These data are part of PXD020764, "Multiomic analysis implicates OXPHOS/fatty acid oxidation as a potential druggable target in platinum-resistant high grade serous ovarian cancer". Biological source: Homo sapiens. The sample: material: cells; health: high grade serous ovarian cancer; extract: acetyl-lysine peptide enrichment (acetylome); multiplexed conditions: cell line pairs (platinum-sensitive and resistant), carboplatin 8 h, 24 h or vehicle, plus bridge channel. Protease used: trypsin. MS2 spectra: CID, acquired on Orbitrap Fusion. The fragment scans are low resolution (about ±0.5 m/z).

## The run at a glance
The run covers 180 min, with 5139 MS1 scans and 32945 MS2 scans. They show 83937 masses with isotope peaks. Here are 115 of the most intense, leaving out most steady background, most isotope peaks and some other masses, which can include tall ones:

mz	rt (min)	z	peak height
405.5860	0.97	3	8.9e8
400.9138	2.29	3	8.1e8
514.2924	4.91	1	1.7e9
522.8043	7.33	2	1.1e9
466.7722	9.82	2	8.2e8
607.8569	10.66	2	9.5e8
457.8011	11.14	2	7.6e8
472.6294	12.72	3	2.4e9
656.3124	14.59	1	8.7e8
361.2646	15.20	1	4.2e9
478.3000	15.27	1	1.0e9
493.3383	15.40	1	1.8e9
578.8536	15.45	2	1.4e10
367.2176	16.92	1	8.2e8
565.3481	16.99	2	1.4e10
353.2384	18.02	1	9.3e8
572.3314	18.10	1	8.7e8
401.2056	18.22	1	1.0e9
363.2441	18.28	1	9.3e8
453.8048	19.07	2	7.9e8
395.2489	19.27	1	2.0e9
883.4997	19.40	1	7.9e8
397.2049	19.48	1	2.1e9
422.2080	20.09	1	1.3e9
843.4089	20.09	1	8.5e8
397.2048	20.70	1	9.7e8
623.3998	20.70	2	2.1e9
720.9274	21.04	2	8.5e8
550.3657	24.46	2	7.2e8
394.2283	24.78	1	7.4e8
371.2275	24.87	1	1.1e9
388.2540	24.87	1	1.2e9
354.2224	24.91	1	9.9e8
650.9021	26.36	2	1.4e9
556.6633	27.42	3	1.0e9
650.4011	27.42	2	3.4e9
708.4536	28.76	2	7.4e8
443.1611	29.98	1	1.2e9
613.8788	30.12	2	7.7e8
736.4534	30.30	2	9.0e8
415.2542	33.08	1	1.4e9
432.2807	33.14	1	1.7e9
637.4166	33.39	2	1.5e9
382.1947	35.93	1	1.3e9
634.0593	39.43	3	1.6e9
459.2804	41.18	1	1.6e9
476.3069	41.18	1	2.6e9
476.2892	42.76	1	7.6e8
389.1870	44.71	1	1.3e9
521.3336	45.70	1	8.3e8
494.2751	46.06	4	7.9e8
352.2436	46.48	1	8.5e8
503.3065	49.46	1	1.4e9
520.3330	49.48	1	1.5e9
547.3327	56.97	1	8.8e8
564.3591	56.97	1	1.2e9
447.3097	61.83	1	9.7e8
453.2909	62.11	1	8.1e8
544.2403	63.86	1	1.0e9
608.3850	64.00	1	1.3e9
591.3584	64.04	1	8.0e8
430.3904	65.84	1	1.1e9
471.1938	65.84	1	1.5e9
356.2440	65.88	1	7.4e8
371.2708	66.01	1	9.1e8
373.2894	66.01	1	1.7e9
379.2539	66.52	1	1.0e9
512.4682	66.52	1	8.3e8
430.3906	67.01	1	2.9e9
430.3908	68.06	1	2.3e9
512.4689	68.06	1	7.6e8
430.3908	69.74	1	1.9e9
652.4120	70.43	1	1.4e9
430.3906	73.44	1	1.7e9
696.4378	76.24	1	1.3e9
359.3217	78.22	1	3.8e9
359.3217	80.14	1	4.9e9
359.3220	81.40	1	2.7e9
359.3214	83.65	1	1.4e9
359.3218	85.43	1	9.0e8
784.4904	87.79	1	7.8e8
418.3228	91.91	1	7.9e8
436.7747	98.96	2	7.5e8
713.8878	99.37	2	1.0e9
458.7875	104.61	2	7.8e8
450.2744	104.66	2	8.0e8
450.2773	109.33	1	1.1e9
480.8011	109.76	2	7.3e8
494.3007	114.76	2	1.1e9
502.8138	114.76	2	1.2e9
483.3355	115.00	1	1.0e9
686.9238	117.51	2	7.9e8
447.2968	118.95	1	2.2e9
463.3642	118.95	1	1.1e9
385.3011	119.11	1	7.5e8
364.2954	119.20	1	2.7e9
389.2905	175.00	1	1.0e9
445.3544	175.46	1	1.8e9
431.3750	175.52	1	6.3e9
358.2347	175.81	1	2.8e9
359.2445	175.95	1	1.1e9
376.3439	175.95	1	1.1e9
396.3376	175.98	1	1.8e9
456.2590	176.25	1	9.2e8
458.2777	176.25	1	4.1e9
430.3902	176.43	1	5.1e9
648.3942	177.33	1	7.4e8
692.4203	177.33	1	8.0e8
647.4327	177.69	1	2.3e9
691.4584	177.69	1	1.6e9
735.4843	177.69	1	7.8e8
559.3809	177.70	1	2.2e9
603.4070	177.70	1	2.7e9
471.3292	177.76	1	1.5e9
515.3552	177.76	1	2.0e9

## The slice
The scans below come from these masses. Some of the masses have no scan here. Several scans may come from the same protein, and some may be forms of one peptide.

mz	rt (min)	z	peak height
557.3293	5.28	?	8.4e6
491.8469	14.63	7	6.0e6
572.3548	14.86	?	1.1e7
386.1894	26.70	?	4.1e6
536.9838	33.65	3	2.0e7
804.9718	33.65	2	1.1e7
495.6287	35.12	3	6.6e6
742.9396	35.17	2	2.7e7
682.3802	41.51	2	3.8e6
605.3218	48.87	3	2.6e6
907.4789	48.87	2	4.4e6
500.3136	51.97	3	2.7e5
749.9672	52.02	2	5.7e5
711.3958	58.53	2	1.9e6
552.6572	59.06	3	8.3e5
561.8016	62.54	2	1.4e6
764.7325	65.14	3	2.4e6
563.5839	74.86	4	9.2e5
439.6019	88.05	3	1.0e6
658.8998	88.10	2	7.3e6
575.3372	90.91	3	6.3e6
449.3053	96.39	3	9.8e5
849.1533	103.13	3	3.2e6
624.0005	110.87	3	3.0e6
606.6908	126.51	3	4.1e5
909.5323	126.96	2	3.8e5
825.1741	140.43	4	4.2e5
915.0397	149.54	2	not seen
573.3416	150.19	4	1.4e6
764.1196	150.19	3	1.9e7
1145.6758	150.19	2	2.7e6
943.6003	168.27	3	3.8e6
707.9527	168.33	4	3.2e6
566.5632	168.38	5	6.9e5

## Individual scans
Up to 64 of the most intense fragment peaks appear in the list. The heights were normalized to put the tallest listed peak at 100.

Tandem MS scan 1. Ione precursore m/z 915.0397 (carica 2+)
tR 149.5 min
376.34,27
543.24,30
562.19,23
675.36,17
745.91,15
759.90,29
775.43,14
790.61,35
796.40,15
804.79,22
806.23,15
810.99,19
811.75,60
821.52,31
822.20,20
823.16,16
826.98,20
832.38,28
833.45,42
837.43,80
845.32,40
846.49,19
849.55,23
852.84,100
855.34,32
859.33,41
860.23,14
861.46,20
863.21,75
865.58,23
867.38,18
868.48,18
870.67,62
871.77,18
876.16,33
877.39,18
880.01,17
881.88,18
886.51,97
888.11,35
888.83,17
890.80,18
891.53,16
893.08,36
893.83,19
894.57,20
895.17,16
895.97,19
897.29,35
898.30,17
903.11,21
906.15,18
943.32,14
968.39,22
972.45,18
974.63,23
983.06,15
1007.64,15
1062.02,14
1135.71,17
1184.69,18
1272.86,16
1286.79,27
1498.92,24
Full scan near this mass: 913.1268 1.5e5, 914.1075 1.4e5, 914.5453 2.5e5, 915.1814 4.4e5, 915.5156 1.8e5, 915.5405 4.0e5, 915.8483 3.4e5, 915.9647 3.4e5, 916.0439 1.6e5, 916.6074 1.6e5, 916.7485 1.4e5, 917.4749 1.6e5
Top candidate: [TMT6plex]-TPDQAILWLWK[TMT6plex], very likely
Source protein: Sulfhydryl oxidase 2 (QSOX2, Q6ZRP7)
Marked peaks:
- 376.34: y1
- 543.24: b3
- 675.36: y3
- 837.43: b6-H2O
- 855.34: b6
- 861.46: y4
- 906.15: precursor-H2O++
- 974.63: y5
- 1286.79: y8
- 1498.92: y10

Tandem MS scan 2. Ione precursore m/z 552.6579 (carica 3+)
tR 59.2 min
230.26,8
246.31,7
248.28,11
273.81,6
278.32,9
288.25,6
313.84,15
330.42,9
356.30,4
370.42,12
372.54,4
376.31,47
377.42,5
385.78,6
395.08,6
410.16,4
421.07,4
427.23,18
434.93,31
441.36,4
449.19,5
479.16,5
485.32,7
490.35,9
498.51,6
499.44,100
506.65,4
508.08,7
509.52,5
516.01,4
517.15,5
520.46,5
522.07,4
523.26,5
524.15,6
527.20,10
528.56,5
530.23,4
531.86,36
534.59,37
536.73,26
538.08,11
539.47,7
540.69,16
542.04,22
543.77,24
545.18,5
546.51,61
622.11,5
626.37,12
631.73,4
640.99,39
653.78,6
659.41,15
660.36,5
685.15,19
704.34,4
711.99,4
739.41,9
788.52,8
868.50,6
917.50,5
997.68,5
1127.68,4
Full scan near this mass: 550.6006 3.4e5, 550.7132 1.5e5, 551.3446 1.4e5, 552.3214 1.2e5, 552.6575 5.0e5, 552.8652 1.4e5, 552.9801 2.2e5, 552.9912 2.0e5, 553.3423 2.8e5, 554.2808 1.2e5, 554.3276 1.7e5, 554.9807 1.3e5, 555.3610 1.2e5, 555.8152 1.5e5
Top candidate: [TMT6plex]-MGHALEEIK[Acetyl]K[TMT6plex], near certain
Source protein: KH domain-containing, RNA-binding, signal transduction-associated protein 3 (KHDRBS3, O75525)
Marked peaks:
- 273.81: y2++
- 278.32: b3++
- 313.84: b4++
- 330.42: y3++
- 370.42: b5++
- 376.31: y1
- 377.42: y1 13C
- 434.93: b6++
- 490.35: b7-H2O++
- 499.44: b7++
- 516.01: y6++
- 546.51: y2
- 626.37: b4
- 640.99: b9++
- 659.41: y3
- 660.36: y3 13C
- 739.41: b5
- 788.52: y4
- 868.50: b6
- 917.50: y5

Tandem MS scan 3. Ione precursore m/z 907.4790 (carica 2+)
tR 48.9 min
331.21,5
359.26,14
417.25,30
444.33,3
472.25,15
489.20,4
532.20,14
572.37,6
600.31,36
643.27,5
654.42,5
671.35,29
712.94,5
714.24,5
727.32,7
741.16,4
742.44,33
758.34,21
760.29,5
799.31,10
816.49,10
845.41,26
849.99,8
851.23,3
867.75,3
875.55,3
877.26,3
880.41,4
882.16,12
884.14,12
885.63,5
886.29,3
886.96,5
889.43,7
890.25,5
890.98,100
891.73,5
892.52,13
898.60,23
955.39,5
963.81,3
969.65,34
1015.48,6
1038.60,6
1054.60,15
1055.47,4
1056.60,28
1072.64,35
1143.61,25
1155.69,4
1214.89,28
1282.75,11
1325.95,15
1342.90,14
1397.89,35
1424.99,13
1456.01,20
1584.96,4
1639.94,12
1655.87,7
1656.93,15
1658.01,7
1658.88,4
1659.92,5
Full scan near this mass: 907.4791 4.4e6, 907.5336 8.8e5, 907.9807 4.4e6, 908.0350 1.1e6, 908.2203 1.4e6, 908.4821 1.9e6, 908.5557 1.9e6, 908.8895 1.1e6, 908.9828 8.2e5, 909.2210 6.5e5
Top candidate: [TMT6plex]-ELQAAGK[Acetyl]SPEDLER, near certain
Source protein: Glucose-6-phosphate isomerase (GPI, P06744)
Marked peaks:
- 331.21: a1
- 359.26: b1
- 417.25: y3
- 444.33: a2
- 472.25: b2
- 532.20: y4
- 600.31: b3
- 654.42: b4-NH3
- 671.35: b4
- 742.44: b5
- 758.34: y6
- 799.31: b6
- 845.41: y7
- 898.60: precursor-H2O++
- 969.65: b7
- 1015.48: y8
- 1038.60: b8-H2O
- 1054.60: y9-H2O
- 1056.60: b8
- 1072.64: y9
- 1143.61: y10
- 1214.89: y11
- 1282.75: b10
- 1342.90: y12
- 1397.89: b11
- 1456.01: y13
- 1639.94: b13

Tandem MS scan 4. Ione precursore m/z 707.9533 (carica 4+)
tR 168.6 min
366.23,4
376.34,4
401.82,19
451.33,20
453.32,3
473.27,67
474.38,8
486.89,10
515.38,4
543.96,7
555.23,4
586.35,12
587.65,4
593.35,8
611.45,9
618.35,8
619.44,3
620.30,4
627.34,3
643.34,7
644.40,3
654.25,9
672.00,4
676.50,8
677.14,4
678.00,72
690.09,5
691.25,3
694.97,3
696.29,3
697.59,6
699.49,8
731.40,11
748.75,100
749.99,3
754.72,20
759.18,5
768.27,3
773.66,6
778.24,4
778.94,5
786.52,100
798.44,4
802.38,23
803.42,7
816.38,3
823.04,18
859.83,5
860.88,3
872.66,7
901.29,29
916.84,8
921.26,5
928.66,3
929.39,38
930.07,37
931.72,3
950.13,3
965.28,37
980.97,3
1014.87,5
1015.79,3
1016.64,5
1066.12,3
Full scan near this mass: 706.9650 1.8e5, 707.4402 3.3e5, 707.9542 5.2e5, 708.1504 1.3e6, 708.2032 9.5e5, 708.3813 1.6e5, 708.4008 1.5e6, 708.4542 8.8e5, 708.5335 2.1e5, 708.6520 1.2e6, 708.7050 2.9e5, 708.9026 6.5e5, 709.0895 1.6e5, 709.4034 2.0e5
Top candidate: [TMT6plex]-LLGRVTIAQGGVLPNIQAVLLPK[TMT6plex], near certain
Source protein: Histone H2A type 1-B/E (H2AC4, P04908) (or a close relative)
Marked peaks:
- 376.34: y1
- 473.27: y2
- 474.38: y2 13C
- 586.35: y3
- 699.49: y4
- 754.72: b13++
- 798.44: y5

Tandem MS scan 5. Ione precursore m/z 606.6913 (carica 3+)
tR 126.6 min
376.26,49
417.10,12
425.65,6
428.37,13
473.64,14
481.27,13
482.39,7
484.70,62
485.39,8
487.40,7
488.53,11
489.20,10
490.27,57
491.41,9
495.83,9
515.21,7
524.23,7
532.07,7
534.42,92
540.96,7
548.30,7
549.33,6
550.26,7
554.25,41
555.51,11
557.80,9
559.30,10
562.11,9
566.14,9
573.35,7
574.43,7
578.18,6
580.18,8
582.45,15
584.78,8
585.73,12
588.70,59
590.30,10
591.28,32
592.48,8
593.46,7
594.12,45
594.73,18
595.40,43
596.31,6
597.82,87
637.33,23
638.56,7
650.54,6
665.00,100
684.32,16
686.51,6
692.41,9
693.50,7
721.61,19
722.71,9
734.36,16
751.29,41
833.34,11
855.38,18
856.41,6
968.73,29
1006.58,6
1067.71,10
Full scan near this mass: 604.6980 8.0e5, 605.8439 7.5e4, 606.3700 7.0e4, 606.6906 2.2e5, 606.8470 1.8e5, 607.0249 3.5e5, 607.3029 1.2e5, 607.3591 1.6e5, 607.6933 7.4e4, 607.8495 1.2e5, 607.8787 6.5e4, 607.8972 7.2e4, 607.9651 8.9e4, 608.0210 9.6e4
Top candidate: [TMT6plex]-TTFLYLVNFNK[TMT6plex], near certain
Source protein: Cell surface hyaluronidase CEMIP2 (CEMIP2, Q9UHN6)
Marked peaks:
- 376.26: y1
- 425.65: y5++
- 428.37: b5++
- 484.70: b6++
- 490.27: y2
- 491.41: y2 13C
- 534.42: b7++
- 582.45: b8-H2O++
- 591.28: b8++
- 637.33: y3
- 665.00: b9++
- 692.41: b4
- 734.36: y4-NH3
- 751.29: y4
- 855.38: b5
- 856.41: b5 13C
- 1067.71: b7

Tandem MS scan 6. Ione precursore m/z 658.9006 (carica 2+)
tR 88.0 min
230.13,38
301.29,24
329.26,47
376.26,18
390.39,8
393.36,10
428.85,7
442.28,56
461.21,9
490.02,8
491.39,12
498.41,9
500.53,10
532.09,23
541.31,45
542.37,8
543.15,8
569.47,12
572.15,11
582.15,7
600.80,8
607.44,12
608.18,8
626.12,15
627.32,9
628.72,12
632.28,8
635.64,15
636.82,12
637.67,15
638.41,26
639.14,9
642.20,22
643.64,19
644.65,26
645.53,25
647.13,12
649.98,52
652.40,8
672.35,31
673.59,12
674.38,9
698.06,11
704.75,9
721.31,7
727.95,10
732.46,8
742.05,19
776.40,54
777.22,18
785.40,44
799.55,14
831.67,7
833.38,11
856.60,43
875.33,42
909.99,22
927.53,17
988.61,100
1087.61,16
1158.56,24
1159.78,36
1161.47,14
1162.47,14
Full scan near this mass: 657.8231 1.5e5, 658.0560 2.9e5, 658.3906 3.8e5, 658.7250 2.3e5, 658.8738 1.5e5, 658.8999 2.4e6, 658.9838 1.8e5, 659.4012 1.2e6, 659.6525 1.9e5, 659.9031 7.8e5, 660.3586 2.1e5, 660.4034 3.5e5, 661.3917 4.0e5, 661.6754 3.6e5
Top candidate: [TMT6plex]-VLVMLAAQSR, near certain
Source protein: FAST kinase domain-containing protein 4 (TBRG4, Q969Z0)
Marked peaks:
- 301.29: a1
- 329.26: b1
- 390.39: y3
- 442.28: b2
- 461.21: y4
- 532.09: y5
- 541.31: b3
- 542.37: b3 13C
- 649.98: precursor-H2O++
- 672.35: b4
- 776.40: y7
- 777.22: y7 13C
- 785.40: b5
- 856.60: b6
- 875.33: y8
- 927.53: b7
- 988.61: y9

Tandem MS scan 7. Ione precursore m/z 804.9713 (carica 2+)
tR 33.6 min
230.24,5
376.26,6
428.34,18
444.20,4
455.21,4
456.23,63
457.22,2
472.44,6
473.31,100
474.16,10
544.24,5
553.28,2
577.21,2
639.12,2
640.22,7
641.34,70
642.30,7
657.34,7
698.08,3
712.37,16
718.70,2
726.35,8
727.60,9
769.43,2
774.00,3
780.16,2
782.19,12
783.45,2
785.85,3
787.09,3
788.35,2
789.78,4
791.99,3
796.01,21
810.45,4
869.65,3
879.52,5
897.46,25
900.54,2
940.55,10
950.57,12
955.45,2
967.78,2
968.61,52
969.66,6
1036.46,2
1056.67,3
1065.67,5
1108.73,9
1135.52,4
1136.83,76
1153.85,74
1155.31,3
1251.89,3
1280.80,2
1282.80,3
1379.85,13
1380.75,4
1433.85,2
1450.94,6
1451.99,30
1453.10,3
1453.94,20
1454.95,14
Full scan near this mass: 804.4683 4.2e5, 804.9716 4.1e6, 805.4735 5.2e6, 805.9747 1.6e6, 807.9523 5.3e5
Top candidate: [TMT6plex]-PEPSK[Acetyl]SAPAPK[TMT6plex], near certain
Source protein: Histone H2B type 1-N (H2BC15, Q99877) (or a close relative)
Marked peaks:
- 376.26: y1
- 428.34: a2
- 455.21: y2-H2O
- 456.23: b2
- 457.22: b2 13C
- 473.31: y2
- 474.16: y2 13C
- 544.24: y3
- 553.28: b3
- 640.22: b4
- 641.34: y4
- 642.30: y4 13C
- 712.37: y5
- 796.01: precursor-H2O++
- 810.45: b5
- 879.52: b6-H2O
- 897.46: b6
- 940.55: a7
- 950.57: b7-H2O
- 968.61: b7
- 1056.67: y8
- 1065.67: b8
- 1108.73: a9
- 1135.52: y9-H2O
- 1136.83: b9
- 1153.85: y9
- 1282.80: y10

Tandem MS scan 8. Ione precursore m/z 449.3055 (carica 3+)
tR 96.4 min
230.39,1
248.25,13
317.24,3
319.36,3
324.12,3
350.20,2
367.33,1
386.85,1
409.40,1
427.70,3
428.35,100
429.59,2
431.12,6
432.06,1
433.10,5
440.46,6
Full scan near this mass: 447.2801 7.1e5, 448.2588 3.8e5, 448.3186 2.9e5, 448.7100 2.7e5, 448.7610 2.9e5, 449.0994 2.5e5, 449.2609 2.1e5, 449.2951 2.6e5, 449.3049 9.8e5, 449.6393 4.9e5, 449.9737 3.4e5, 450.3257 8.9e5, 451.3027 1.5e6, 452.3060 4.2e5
Top candidate: none found

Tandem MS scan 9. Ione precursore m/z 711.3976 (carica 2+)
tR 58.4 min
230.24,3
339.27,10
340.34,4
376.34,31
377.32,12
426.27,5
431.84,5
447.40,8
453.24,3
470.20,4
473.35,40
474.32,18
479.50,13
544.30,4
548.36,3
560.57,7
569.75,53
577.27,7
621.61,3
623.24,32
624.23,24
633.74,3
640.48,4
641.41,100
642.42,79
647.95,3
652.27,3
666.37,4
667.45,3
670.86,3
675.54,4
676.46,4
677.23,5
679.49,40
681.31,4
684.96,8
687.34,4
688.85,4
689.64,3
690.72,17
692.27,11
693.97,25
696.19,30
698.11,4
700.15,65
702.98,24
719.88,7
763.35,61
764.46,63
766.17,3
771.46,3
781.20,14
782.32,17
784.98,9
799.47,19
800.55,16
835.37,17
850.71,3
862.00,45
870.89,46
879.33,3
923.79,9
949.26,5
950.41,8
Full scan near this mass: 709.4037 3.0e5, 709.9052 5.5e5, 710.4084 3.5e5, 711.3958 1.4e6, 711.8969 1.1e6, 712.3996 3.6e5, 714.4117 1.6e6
Compared with scan 7, the neutral mass is about 187.15 Da lighter. Shared peaks include scan 7's y1, y2, y3 and y4. Shifted by that mass: that scan's b4 to 453.24, b5 to 623.24.
Top candidate: [Acetyl]-PEPSK[Acetyl]SAPAPK[TMT6plex], very likely
Source protein: Histone H2B type 1-N (H2BC15, Q99877) (or a close relative)
Marked peaks:
- 376.34: y1
- 453.24: b4
- 473.35: y2
- 544.30: y3
- 623.24: b5
- 641.41: y4
- 692.27: b6-H2O
- 763.35: b7-H2O
- 799.47: y6

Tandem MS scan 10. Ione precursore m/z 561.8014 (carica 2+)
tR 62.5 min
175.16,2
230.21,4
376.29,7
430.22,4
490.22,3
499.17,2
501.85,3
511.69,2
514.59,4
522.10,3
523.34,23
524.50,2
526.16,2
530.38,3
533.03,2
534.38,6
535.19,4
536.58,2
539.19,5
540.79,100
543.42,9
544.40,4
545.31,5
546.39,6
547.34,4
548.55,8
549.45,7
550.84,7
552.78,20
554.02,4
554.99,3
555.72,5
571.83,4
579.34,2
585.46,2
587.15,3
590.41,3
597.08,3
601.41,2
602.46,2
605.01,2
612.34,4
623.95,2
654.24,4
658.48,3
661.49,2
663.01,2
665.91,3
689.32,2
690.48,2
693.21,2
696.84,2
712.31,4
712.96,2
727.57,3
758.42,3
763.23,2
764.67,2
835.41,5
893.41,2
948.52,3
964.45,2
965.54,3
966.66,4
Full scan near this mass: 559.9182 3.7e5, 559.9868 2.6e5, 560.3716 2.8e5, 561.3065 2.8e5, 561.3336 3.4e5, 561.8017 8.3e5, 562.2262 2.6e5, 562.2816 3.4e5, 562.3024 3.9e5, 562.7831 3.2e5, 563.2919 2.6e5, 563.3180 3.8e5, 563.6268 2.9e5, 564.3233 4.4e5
Top candidate: unknown

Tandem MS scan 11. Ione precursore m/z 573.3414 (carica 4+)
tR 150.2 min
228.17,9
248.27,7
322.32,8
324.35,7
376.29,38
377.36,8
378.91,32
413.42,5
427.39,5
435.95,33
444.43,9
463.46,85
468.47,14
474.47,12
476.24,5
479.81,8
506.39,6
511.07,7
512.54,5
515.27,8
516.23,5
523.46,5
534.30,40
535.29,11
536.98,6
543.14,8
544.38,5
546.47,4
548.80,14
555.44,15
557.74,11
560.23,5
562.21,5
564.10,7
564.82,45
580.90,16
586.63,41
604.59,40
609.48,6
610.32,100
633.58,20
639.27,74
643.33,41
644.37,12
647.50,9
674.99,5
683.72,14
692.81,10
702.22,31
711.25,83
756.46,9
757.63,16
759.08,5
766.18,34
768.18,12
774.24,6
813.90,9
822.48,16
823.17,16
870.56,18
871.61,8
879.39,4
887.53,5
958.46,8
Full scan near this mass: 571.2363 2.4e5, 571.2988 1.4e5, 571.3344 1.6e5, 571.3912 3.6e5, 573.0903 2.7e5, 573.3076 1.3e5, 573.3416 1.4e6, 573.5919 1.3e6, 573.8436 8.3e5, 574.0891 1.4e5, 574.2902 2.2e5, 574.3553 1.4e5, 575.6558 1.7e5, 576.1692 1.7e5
Top candidate: [TMT6plex]-TLAQLNPESSLFIIASK[TMT6plex], near certain
Source protein: Glucose-6-phosphate isomerase (GPI, P06744)
Marked peaks:
- 322.32: b4++
- 324.35: y4++
- 376.29: y1
- 377.36: y1 13C
- 444.43: b2
- 463.46: y2
- 515.27: b3
- 534.30: y3
- 535.29: y3 13C
- 548.80: b8++
- 643.33: b4
- 644.37: b4 13C
- 647.50: y4
- 692.81: b11++
- 711.25: y11++
- 756.46: b5
- 766.18: b12++
- 768.18: y12++
- 822.48: b13++
- 870.56: b6
- 871.61: b6 13C

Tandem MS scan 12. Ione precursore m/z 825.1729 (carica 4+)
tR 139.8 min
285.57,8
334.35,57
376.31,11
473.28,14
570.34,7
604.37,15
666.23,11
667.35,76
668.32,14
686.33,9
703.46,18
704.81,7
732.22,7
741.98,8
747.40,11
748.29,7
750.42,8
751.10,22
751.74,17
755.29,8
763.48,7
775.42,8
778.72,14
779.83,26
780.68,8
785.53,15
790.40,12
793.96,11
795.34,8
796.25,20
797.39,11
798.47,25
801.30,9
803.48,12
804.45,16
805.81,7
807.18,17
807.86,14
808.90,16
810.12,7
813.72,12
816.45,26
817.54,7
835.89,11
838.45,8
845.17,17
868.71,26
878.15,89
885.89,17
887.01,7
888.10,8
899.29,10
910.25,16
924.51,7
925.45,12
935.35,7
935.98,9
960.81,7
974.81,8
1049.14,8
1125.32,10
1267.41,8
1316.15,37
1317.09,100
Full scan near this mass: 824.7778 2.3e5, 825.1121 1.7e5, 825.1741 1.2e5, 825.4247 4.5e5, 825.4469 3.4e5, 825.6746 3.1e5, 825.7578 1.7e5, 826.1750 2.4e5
Top candidate: [TMT6plex]-TYPVQEYFLEDC[Carbamidomethyl]IQMTHFVPPPK[TMT6plex], toss-up
Source protein: ATP-dependent RNA helicase A (DHX9, Q08211), if the peptide is right
Marked peaks:
- 285.57: y3++
- 334.35: y4++
- 376.31: y1
- 473.28: y2
- 570.34: y3
- 667.35: y4
- 668.32: y4 13C
- 750.42: b10++
- 807.86: b11++
- 888.10: b12++
- 1316.15: b19++

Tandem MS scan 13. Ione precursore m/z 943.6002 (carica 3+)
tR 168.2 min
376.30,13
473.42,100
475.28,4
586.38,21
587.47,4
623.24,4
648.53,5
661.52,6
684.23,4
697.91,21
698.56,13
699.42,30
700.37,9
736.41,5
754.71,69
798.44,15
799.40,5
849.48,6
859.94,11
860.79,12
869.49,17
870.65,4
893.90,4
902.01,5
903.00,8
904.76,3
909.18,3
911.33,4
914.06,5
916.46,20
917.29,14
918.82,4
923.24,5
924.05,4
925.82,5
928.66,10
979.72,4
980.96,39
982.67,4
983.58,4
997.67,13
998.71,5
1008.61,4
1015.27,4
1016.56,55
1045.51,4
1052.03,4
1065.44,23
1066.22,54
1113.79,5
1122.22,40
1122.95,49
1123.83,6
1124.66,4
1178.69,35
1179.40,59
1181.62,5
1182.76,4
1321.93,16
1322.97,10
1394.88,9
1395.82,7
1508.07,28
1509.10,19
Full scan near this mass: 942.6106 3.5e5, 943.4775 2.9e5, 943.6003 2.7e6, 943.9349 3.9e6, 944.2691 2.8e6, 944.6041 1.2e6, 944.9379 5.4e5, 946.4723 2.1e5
Same neutral mass as scan 4, in a different charge state and at about the same time. The peaks in common include scan 4's b13++, y1, y2, y3, y4 and y5.
Top candidate: [TMT6plex]-LLGRVTIAQGGVLPNIQAVLLPK[TMT6plex], near certain
Source protein: Histone H2A type 1-B/E (H2AC4, P04908) (or a close relative)
Marked peaks:
- 376.30: y1
- 473.42: y2
- 586.38: y3
- 587.47: y3 13C
- 648.53: b11++
- 661.52: y10++
- 697.91: b12++
- 699.42: y4
- 700.37: y4 13C
- 754.71: b13++
- 798.44: y5
- 799.40: y5 13C
- 859.94: b15++
- 869.49: y6 or b6
- 916.46: b16++
- 979.72: y7-H2O
- 980.96: y17++ or b17++
- 982.67: b7
- 997.67: y7
- 998.71: y7 13C
- 1016.56: b18++
- 1065.44: b19++
- 1122.22: b20++
- 1178.69: b21++
- 1181.62: b9
- 1182.76: b9 13C
- 1321.93: y10
- 1322.97: y10 13C
- 1394.88: b12
- 1395.82: b12 13C
- 1508.07: b13
- 1509.10: b13 13C

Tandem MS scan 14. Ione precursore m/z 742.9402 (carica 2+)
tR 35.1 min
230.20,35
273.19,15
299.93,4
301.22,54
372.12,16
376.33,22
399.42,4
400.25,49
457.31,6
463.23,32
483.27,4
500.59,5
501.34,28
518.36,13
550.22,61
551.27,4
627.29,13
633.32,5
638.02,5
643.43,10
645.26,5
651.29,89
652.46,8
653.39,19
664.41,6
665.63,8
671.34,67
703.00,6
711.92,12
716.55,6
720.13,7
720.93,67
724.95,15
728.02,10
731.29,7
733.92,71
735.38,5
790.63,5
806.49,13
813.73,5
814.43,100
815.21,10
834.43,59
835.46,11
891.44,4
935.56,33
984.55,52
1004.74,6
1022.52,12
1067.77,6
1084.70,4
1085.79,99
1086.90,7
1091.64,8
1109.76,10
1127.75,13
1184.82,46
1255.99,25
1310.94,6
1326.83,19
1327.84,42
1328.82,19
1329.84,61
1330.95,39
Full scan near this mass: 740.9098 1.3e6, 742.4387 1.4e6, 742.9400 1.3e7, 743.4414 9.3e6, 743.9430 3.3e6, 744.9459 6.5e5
Top candidate: [TMT6plex]-AVTK[Acetyl]YTSSK[TMT6plex], near certain
Source protein: Histone H2B type 1-N (H2BC15, Q99877) (or a close relative)
Marked peaks:
- 273.19: a1
- 301.22: b1
- 372.12: a2
- 376.33: y1
- 400.25: b2
- 463.23: y2
- 483.27: b3-H2O
- 501.34: b3
- 550.22: y3
- 551.27: y3 13C
- 633.32: y4-H2O
- 643.43: a4
- 651.29: y4
- 652.46: y4 13C
- 653.39: b4-H2O
- 671.34: b4
- 733.92: precursor-H2O++
- 806.49: a5
- 814.43: y5
- 834.43: b5
- 835.46: b5 13C
- 935.56: b6
- 984.55: y6
- 1004.74: b7-H2O
- 1022.52: b7
- 1067.77: y7-H2O
- 1085.79: y7
- 1086.90: y7 13C
- 1091.64: b8-H2O
- 1109.76: b8
- 1184.82: y8

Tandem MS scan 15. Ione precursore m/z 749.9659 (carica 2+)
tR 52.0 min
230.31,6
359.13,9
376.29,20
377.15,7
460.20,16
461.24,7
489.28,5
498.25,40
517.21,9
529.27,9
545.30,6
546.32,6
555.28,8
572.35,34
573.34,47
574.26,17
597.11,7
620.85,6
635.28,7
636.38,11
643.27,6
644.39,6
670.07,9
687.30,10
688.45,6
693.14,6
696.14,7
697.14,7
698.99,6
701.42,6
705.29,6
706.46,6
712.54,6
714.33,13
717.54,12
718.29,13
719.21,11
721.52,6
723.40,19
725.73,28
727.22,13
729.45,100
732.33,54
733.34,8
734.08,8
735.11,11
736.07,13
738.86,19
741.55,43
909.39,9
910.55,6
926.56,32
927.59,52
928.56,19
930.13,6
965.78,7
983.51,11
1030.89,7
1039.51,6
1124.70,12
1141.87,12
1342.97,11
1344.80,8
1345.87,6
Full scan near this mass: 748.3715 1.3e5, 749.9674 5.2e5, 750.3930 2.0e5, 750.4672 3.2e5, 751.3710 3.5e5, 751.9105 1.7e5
Top candidate: [TMT6plex]-ETLPSK[Acetyl]PVK[TMT6plex], near certain
Source protein: Cyclin-dependent kinase 12 (CDK12, Q9NYV4)
Marked peaks:
- 359.13: b1
- 376.29: y1
- 377.15: y1 13C
- 460.20: b2
- 545.30: a3
- 555.28: b3-H2O
- 572.35: y3
- 573.34: b3
- 574.26: b3 13C
- 729.45: a5
- 926.56: y6
- 927.59: b6
- 928.56: b6 13C

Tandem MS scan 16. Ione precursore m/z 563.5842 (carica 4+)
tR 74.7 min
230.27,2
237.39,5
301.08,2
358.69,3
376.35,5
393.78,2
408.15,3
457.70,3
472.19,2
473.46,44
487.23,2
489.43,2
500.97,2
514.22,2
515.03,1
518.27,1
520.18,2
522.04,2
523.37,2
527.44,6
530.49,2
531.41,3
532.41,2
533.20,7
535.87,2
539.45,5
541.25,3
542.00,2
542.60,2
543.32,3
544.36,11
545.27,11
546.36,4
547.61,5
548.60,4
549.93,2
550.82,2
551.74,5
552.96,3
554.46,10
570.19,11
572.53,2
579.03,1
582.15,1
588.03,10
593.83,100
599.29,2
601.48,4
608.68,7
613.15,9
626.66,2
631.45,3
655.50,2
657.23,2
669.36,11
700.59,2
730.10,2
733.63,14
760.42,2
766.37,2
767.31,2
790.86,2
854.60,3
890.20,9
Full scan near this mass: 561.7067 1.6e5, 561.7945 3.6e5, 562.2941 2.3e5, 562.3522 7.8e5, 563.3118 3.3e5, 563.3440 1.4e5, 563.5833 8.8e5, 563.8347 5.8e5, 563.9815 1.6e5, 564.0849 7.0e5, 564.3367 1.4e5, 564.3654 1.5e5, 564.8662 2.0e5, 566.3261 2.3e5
Top candidate: [TMT6plex]-LHHVVVYFIQNQAPK[TMT6plex], near certain
Source protein: Ubiquitin carboxyl-terminal hydrolase 25 (USP25, Q9UHP3)
Marked peaks:
- 376.35: y1
- 473.46: y2
- 539.45: b7++
- 544.36: y3
- 570.19: b12+++
- 588.03: y8++
- 593.83: b13+++
- 613.15: b8++
- 669.36: y9++ or b9++
- 733.63: b10++
- 854.60: b12++
- 890.20: b13++

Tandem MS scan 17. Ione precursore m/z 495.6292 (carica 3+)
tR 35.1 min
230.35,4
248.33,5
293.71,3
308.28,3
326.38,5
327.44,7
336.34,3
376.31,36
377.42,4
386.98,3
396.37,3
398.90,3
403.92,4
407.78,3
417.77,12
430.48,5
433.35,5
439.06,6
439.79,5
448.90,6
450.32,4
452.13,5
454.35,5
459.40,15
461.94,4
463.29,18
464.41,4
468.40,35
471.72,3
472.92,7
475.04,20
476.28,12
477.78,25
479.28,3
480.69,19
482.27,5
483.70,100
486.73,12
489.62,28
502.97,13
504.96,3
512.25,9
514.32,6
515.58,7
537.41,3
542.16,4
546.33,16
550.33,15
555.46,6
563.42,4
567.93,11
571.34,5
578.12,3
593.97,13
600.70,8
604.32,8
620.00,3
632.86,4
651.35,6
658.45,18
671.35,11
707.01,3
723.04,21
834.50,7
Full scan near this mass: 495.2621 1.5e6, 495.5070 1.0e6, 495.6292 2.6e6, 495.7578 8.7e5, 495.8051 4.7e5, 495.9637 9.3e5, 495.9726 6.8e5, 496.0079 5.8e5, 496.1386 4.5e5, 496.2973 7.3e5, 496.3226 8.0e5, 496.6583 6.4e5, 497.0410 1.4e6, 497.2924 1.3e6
The same neutral mass as scan 14, at another charge and at about the same time. Recurring here: scan 14's b4, b5, y1, y2, y3 and y4.
Top candidate: [TMT6plex]-AVTK[Acetyl]YTSSK[TMT6plex], very likely
Source protein: Histone H2B type 1-N (H2BC15, Q99877) (or a close relative)
Marked peaks:
- 376.31: y1
- 377.42: y1 13C
- 407.78: y5++
- 417.77: b5++
- 459.40: b6-H2O++
- 463.29: y2
- 464.41: y2 13C
- 468.40: b6++
- 483.70: y6-H2O++
- 489.62: precursor-H2O+++
- 502.97: b7-H2O++
- 512.25: b7++
- 546.33: b8-H2O++
- 550.33: y3
- 651.35: y4
- 671.35: b4
- 834.50: b5

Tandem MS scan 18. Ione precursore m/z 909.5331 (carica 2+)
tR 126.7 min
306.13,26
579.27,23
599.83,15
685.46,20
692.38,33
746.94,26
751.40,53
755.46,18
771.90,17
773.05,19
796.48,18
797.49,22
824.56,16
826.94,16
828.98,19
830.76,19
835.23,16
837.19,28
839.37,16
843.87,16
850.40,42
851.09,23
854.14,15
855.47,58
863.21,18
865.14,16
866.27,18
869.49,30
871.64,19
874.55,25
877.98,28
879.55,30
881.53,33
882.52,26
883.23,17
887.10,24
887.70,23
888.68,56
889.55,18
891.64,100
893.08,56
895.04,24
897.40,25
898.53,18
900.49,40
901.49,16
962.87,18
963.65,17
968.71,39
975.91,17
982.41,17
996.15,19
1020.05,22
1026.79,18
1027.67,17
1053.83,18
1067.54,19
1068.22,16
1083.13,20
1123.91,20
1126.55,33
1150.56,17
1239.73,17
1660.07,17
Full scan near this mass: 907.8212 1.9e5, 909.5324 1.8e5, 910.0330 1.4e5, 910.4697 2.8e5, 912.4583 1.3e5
The same neutral mass as scan 5, at another charge and at about the same time. The peaks in common include scan 5's b4, b5, b7 and y4.
Top candidate: [TMT6plex]-TTFLYLVNFNK[TMT6plex], near certain
Source protein: Cell surface hyaluronidase CEMIP2 (CEMIP2, Q9UHN6)
Marked peaks:
- 579.27: b3
- 692.38: b4
- 751.40: y4
- 850.40: y5
- 855.47: b5
- 900.49: precursor-H2O++
- 968.71: b6
- 1067.54: b7
- 1126.55: y7
- 1239.73: y8

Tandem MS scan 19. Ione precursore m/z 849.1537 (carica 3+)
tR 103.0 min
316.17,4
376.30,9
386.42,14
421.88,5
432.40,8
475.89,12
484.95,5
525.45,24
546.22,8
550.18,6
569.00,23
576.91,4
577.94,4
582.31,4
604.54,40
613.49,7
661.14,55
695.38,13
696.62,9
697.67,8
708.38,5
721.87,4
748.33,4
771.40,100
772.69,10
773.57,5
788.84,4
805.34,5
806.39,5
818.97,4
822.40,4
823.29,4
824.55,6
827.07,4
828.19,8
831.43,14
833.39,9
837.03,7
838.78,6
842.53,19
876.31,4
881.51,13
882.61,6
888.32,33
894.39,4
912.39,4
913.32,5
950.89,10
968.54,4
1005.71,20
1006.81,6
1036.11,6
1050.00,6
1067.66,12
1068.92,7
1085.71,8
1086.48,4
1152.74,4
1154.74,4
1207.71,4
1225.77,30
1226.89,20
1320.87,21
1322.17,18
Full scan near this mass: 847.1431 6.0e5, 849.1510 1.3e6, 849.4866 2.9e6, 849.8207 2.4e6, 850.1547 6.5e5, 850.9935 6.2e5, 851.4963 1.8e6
Top candidate: [TMT6plex]-PSPAISVSVSAPAFYAPQK[Acetyl]K[TMT6plex], near certain
Source protein: Zyxin (ZYX, Q15942)
Marked peaks:
- 376.30: y1
- 386.42: y4++ or a2
- 421.88: y5++
- 546.22: y2
- 569.00: b10-H2O++
- 576.91: y7++
- 577.94: b10++
- 582.31: b4
- 604.54: b11-H2O++
- 613.49: b11++
- 661.14: y9++
- 695.38: b5
- 771.40: y4
- 833.39: y13++
- 842.53: y5
- 881.51: b7
- 888.32: b16++
- 968.54: b8
- 1005.71: y6
- 1006.81: y6 13C
- 1067.66: b9
- 1085.71: b19++
- 1152.74: y7
- 1154.74: b10
- 1207.71: b11-H2O
- 1225.77: b11
- 1226.89: b11 13C
- 1320.87: y9

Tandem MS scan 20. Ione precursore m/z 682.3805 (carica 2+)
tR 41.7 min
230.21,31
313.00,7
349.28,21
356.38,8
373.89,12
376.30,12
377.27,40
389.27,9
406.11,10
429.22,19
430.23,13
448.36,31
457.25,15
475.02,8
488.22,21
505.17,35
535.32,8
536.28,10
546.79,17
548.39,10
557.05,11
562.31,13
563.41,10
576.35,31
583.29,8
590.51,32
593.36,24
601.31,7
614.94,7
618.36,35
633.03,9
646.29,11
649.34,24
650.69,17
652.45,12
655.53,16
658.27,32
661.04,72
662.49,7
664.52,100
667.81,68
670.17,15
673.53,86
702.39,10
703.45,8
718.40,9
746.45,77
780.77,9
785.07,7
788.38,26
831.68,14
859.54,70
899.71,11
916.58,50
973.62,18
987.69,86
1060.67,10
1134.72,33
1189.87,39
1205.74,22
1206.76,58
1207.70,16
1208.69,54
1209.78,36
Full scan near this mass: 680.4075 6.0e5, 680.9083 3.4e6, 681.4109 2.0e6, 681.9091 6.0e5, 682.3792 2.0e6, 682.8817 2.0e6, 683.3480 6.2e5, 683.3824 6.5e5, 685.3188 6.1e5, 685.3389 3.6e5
Top candidate: [TMT6plex]-FAQK[Acetyl]IGGSER, near certain
Source protein: Cysteine and glycine-rich protein 1 (CSRP1, P21291)
Marked peaks:
- 349.28: a1
- 377.27: b1
- 448.36: b2
- 488.22: y5-NH3
- 505.17: y5
- 548.39: a3
- 576.35: b3
- 601.31: y6-NH3
- 618.36: y6
- 673.53: precursor-H2O++
- 718.40: a4
- 746.45: b4
- 788.38: y7
- 859.54: b5
- 916.58: y8 or b6
- 973.62: b7
- 987.69: y9
- 1060.67: b8

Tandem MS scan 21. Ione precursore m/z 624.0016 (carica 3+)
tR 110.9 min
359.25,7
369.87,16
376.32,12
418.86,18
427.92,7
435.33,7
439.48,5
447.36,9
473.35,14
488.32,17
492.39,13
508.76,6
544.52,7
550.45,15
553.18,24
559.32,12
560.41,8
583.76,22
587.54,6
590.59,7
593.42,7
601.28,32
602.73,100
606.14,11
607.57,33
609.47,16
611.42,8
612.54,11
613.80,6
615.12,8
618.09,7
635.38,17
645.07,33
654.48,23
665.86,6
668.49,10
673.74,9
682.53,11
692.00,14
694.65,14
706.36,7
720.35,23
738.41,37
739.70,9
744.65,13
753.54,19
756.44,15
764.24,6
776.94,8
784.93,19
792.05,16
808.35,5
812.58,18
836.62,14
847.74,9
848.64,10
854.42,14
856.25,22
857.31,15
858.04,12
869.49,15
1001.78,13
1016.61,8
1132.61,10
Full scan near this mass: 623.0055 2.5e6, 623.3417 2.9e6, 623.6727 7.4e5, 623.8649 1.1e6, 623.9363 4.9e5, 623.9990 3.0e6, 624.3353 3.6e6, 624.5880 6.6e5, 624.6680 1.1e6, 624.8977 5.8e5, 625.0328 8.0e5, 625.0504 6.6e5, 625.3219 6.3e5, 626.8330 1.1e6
Top candidate: [TMT6plex]-GFGYVTFMHLEALR, near certain
Source protein: TNF receptor-associated factor 6 (TRAF6, Q9Y4K3)
Marked peaks:
- 359.25: y3
- 369.87: y6++
- 435.33: y7++
- 473.35: b3-H2O
- 488.32: y4
- 492.39: b7-H2O++
- 508.76: y8++
- 559.32: y9++
- 601.28: y5
- 618.09: precursor-H2O+++
- 635.38: b9++
- 654.48: b4
- 692.00: b10++
- 720.35: y6-H2O
- 738.41: y6
- 753.54: b5
- 756.44: b11++
- 792.05: b12++
- 848.64: b13++
- 854.42: b6
- 869.49: y7
- 1016.61: y8
- 1132.61: b8

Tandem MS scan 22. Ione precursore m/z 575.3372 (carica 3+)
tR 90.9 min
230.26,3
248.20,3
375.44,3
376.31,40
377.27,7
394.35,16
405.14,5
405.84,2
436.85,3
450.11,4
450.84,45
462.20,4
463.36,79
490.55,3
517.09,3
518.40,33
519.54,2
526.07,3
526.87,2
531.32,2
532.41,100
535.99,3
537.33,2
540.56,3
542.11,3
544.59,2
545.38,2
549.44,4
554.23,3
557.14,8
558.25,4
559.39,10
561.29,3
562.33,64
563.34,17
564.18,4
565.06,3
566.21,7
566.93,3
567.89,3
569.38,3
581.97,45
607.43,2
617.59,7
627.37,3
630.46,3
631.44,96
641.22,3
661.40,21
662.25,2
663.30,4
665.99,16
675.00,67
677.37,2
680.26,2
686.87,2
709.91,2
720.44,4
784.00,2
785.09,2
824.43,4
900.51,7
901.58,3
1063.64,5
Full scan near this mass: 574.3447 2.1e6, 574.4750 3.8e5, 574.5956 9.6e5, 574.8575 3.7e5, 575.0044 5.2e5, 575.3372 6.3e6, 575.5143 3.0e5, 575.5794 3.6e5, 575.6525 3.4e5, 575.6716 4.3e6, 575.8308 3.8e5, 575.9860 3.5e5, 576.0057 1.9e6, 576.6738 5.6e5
Top candidate: [TMT6plex]-HLFC[Carbamidomethyl]LYVVSK[TMT6plex], near certain
Source protein: Carnitine O-palmitoyltransferase 1, liver isoform (CPT1A, P50416)
Marked peaks:
- 376.31: y1
- 377.27: y1 13C
- 394.35: b4++
- 450.84: b5++
- 463.36: y2
- 532.41: b6++
- 549.44: y7++
- 562.33: y3
- 563.34: y3 13C
- 581.97: b7++
- 627.37: b3
- 631.44: b8++
- 661.40: y4
- 662.25: y4 13C
- 665.99: b9-H2O++
- 675.00: b9++
- 824.43: y5
- 900.51: b5
- 901.58: b5 13C
- 1063.64: b6

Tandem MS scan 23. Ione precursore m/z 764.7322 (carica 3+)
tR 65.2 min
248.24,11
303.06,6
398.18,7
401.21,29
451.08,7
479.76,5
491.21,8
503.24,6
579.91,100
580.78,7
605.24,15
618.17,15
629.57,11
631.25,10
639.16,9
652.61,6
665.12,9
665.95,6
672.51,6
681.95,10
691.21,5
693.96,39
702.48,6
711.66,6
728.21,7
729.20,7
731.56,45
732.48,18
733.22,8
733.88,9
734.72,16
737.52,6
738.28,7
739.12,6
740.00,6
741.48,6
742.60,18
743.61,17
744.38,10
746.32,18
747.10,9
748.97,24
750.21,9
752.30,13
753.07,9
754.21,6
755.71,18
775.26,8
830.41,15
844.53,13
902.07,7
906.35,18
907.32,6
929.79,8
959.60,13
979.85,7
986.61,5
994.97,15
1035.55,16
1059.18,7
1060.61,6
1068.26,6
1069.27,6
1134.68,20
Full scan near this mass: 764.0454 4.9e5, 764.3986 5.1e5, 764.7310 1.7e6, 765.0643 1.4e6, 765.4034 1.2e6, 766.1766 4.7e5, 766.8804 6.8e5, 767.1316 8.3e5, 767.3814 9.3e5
Top candidate: [TMT6plex]-RPLNIYGDVEMK[Acetyl]NGVC[Carbamidomethyl]R, near certain
Source protein: Bromodomain-containing protein 1 (BRD1, O95696)
Marked peaks:
- 491.21: y4
- 579.91: b8++
- 605.24: y5
- 629.57: b9++
- 693.96: b10++
- 775.26: y6
- 844.53: b12++
- 906.35: y7
- 907.32: y7 13C
- 986.61: b6
- 1035.55: y8
- 1134.68: y9

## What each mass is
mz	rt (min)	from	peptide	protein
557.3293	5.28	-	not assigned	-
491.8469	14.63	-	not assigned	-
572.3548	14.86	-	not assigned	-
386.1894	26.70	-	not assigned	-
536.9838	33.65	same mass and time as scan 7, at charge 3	[TMT6plex]-PEPSK[Acetyl]SAPAPK[TMT6plex]	H2BC15 (or a close relative)
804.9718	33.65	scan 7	[TMT6plex]-PEPSK[Acetyl]SAPAPK[TMT6plex]	H2BC15 (or a close relative)
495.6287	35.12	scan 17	[TMT6plex]-AVTK[Acetyl]YTSSK[TMT6plex]	H2BC15 (or a close relative)
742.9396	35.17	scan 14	[TMT6plex]-AVTK[Acetyl]YTSSK[TMT6plex]	H2BC15 (or a close relative)
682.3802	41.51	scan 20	[TMT6plex]-FAQK[Acetyl]IGGSER	CSRP1
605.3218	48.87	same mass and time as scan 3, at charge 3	[TMT6plex]-ELQAAGK[Acetyl]SPEDLER	GPI
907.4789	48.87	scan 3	[TMT6plex]-ELQAAGK[Acetyl]SPEDLER	GPI
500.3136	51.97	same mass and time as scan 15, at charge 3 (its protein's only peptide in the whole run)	[TMT6plex]-ETLPSK[Acetyl]PVK[TMT6plex]	CDK12 (rests on one peptide)
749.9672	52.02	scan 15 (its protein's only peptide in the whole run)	[TMT6plex]-ETLPSK[Acetyl]PVK[TMT6plex]	CDK12 (rests on one peptide)
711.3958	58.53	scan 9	[Acetyl]-PEPSK[Acetyl]SAPAPK[TMT6plex]	H2BC15 (or a close relative)
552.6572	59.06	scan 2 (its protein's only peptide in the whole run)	[TMT6plex]-MGHALEEIK[Acetyl]K[TMT6plex]	KHDRBS3 (rests on one peptide)
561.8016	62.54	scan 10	not assigned	-
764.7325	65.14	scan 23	[TMT6plex]-RPLNIYGDVEMK[Acetyl]NGVC[Carbamidomethyl]R	BRD1
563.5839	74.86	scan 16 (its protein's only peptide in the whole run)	[TMT6plex]-LHHVVVYFIQNQAPK[TMT6plex]	USP25 (rests on one peptide)
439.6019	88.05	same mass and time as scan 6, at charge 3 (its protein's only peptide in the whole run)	[TMT6plex]-VLVMLAAQSR	TBRG4 (rests on one peptide)
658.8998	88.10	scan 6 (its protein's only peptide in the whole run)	[TMT6plex]-VLVMLAAQSR	TBRG4 (rests on one peptide)
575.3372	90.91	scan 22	[TMT6plex]-HLFC[Carbamidomethyl]LYVVSK[TMT6plex]	CPT1A
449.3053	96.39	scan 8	not assigned	-
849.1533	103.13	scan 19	[TMT6plex]-PSPAISVSVSAPAFYAPQK[Acetyl]K[TMT6plex]	ZYX
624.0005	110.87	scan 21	[TMT6plex]-GFGYVTFMHLEALR	TRAF6
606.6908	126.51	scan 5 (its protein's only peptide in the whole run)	[TMT6plex]-TTFLYLVNFNK[TMT6plex]	CEMIP2 (rests on one peptide)
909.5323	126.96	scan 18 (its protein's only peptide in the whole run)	[TMT6plex]-TTFLYLVNFNK[TMT6plex]	CEMIP2 (rests on one peptide)
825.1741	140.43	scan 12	[TMT6plex]-TYPVQEYFLEDC[Carbamidomethyl]IQMTHFVPPPK[TMT6plex] (uncertain)	DHX9, if the peptide is right
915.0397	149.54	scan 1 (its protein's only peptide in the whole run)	[TMT6plex]-TPDQAILWLWK[TMT6plex]	QSOX2 (rests on one peptide)
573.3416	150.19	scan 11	[TMT6plex]-TLAQLNPESSLFIIASK[TMT6plex]	GPI
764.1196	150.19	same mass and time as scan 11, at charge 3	[TMT6plex]-TLAQLNPESSLFIIASK[TMT6plex]	GPI
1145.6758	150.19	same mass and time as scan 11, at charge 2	[TMT6plex]-TLAQLNPESSLFIIASK[TMT6plex]	GPI
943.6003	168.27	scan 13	[TMT6plex]-LLGRVTIAQGGVLPNIQAVLLPK[TMT6plex]	H2AC4 (or a close relative)
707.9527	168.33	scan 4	[TMT6plex]-LLGRVTIAQGGVLPNIQAVLLPK[TMT6plex]	H2AC4 (or a close relative)
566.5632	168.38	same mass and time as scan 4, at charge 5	[TMT6plex]-LLGRVTIAQGGVLPNIQAVLLPK[TMT6plex]	H2AC4 (or a close relative)

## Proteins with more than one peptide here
- Scans 3 and 11: 2 peptides of Glucose-6-phosphate isomerase (GPI, P06744). These scans cover residues 195-211 and 448-461 of its 558 residues.
- Scans 7, 9, 14 and 17: 2 peptides of Histone H2B type 1-N (H2BC15, Q99877). These scans cover residues 2-12 and 118-126 of its 126 residues. Each could also come from a close relative.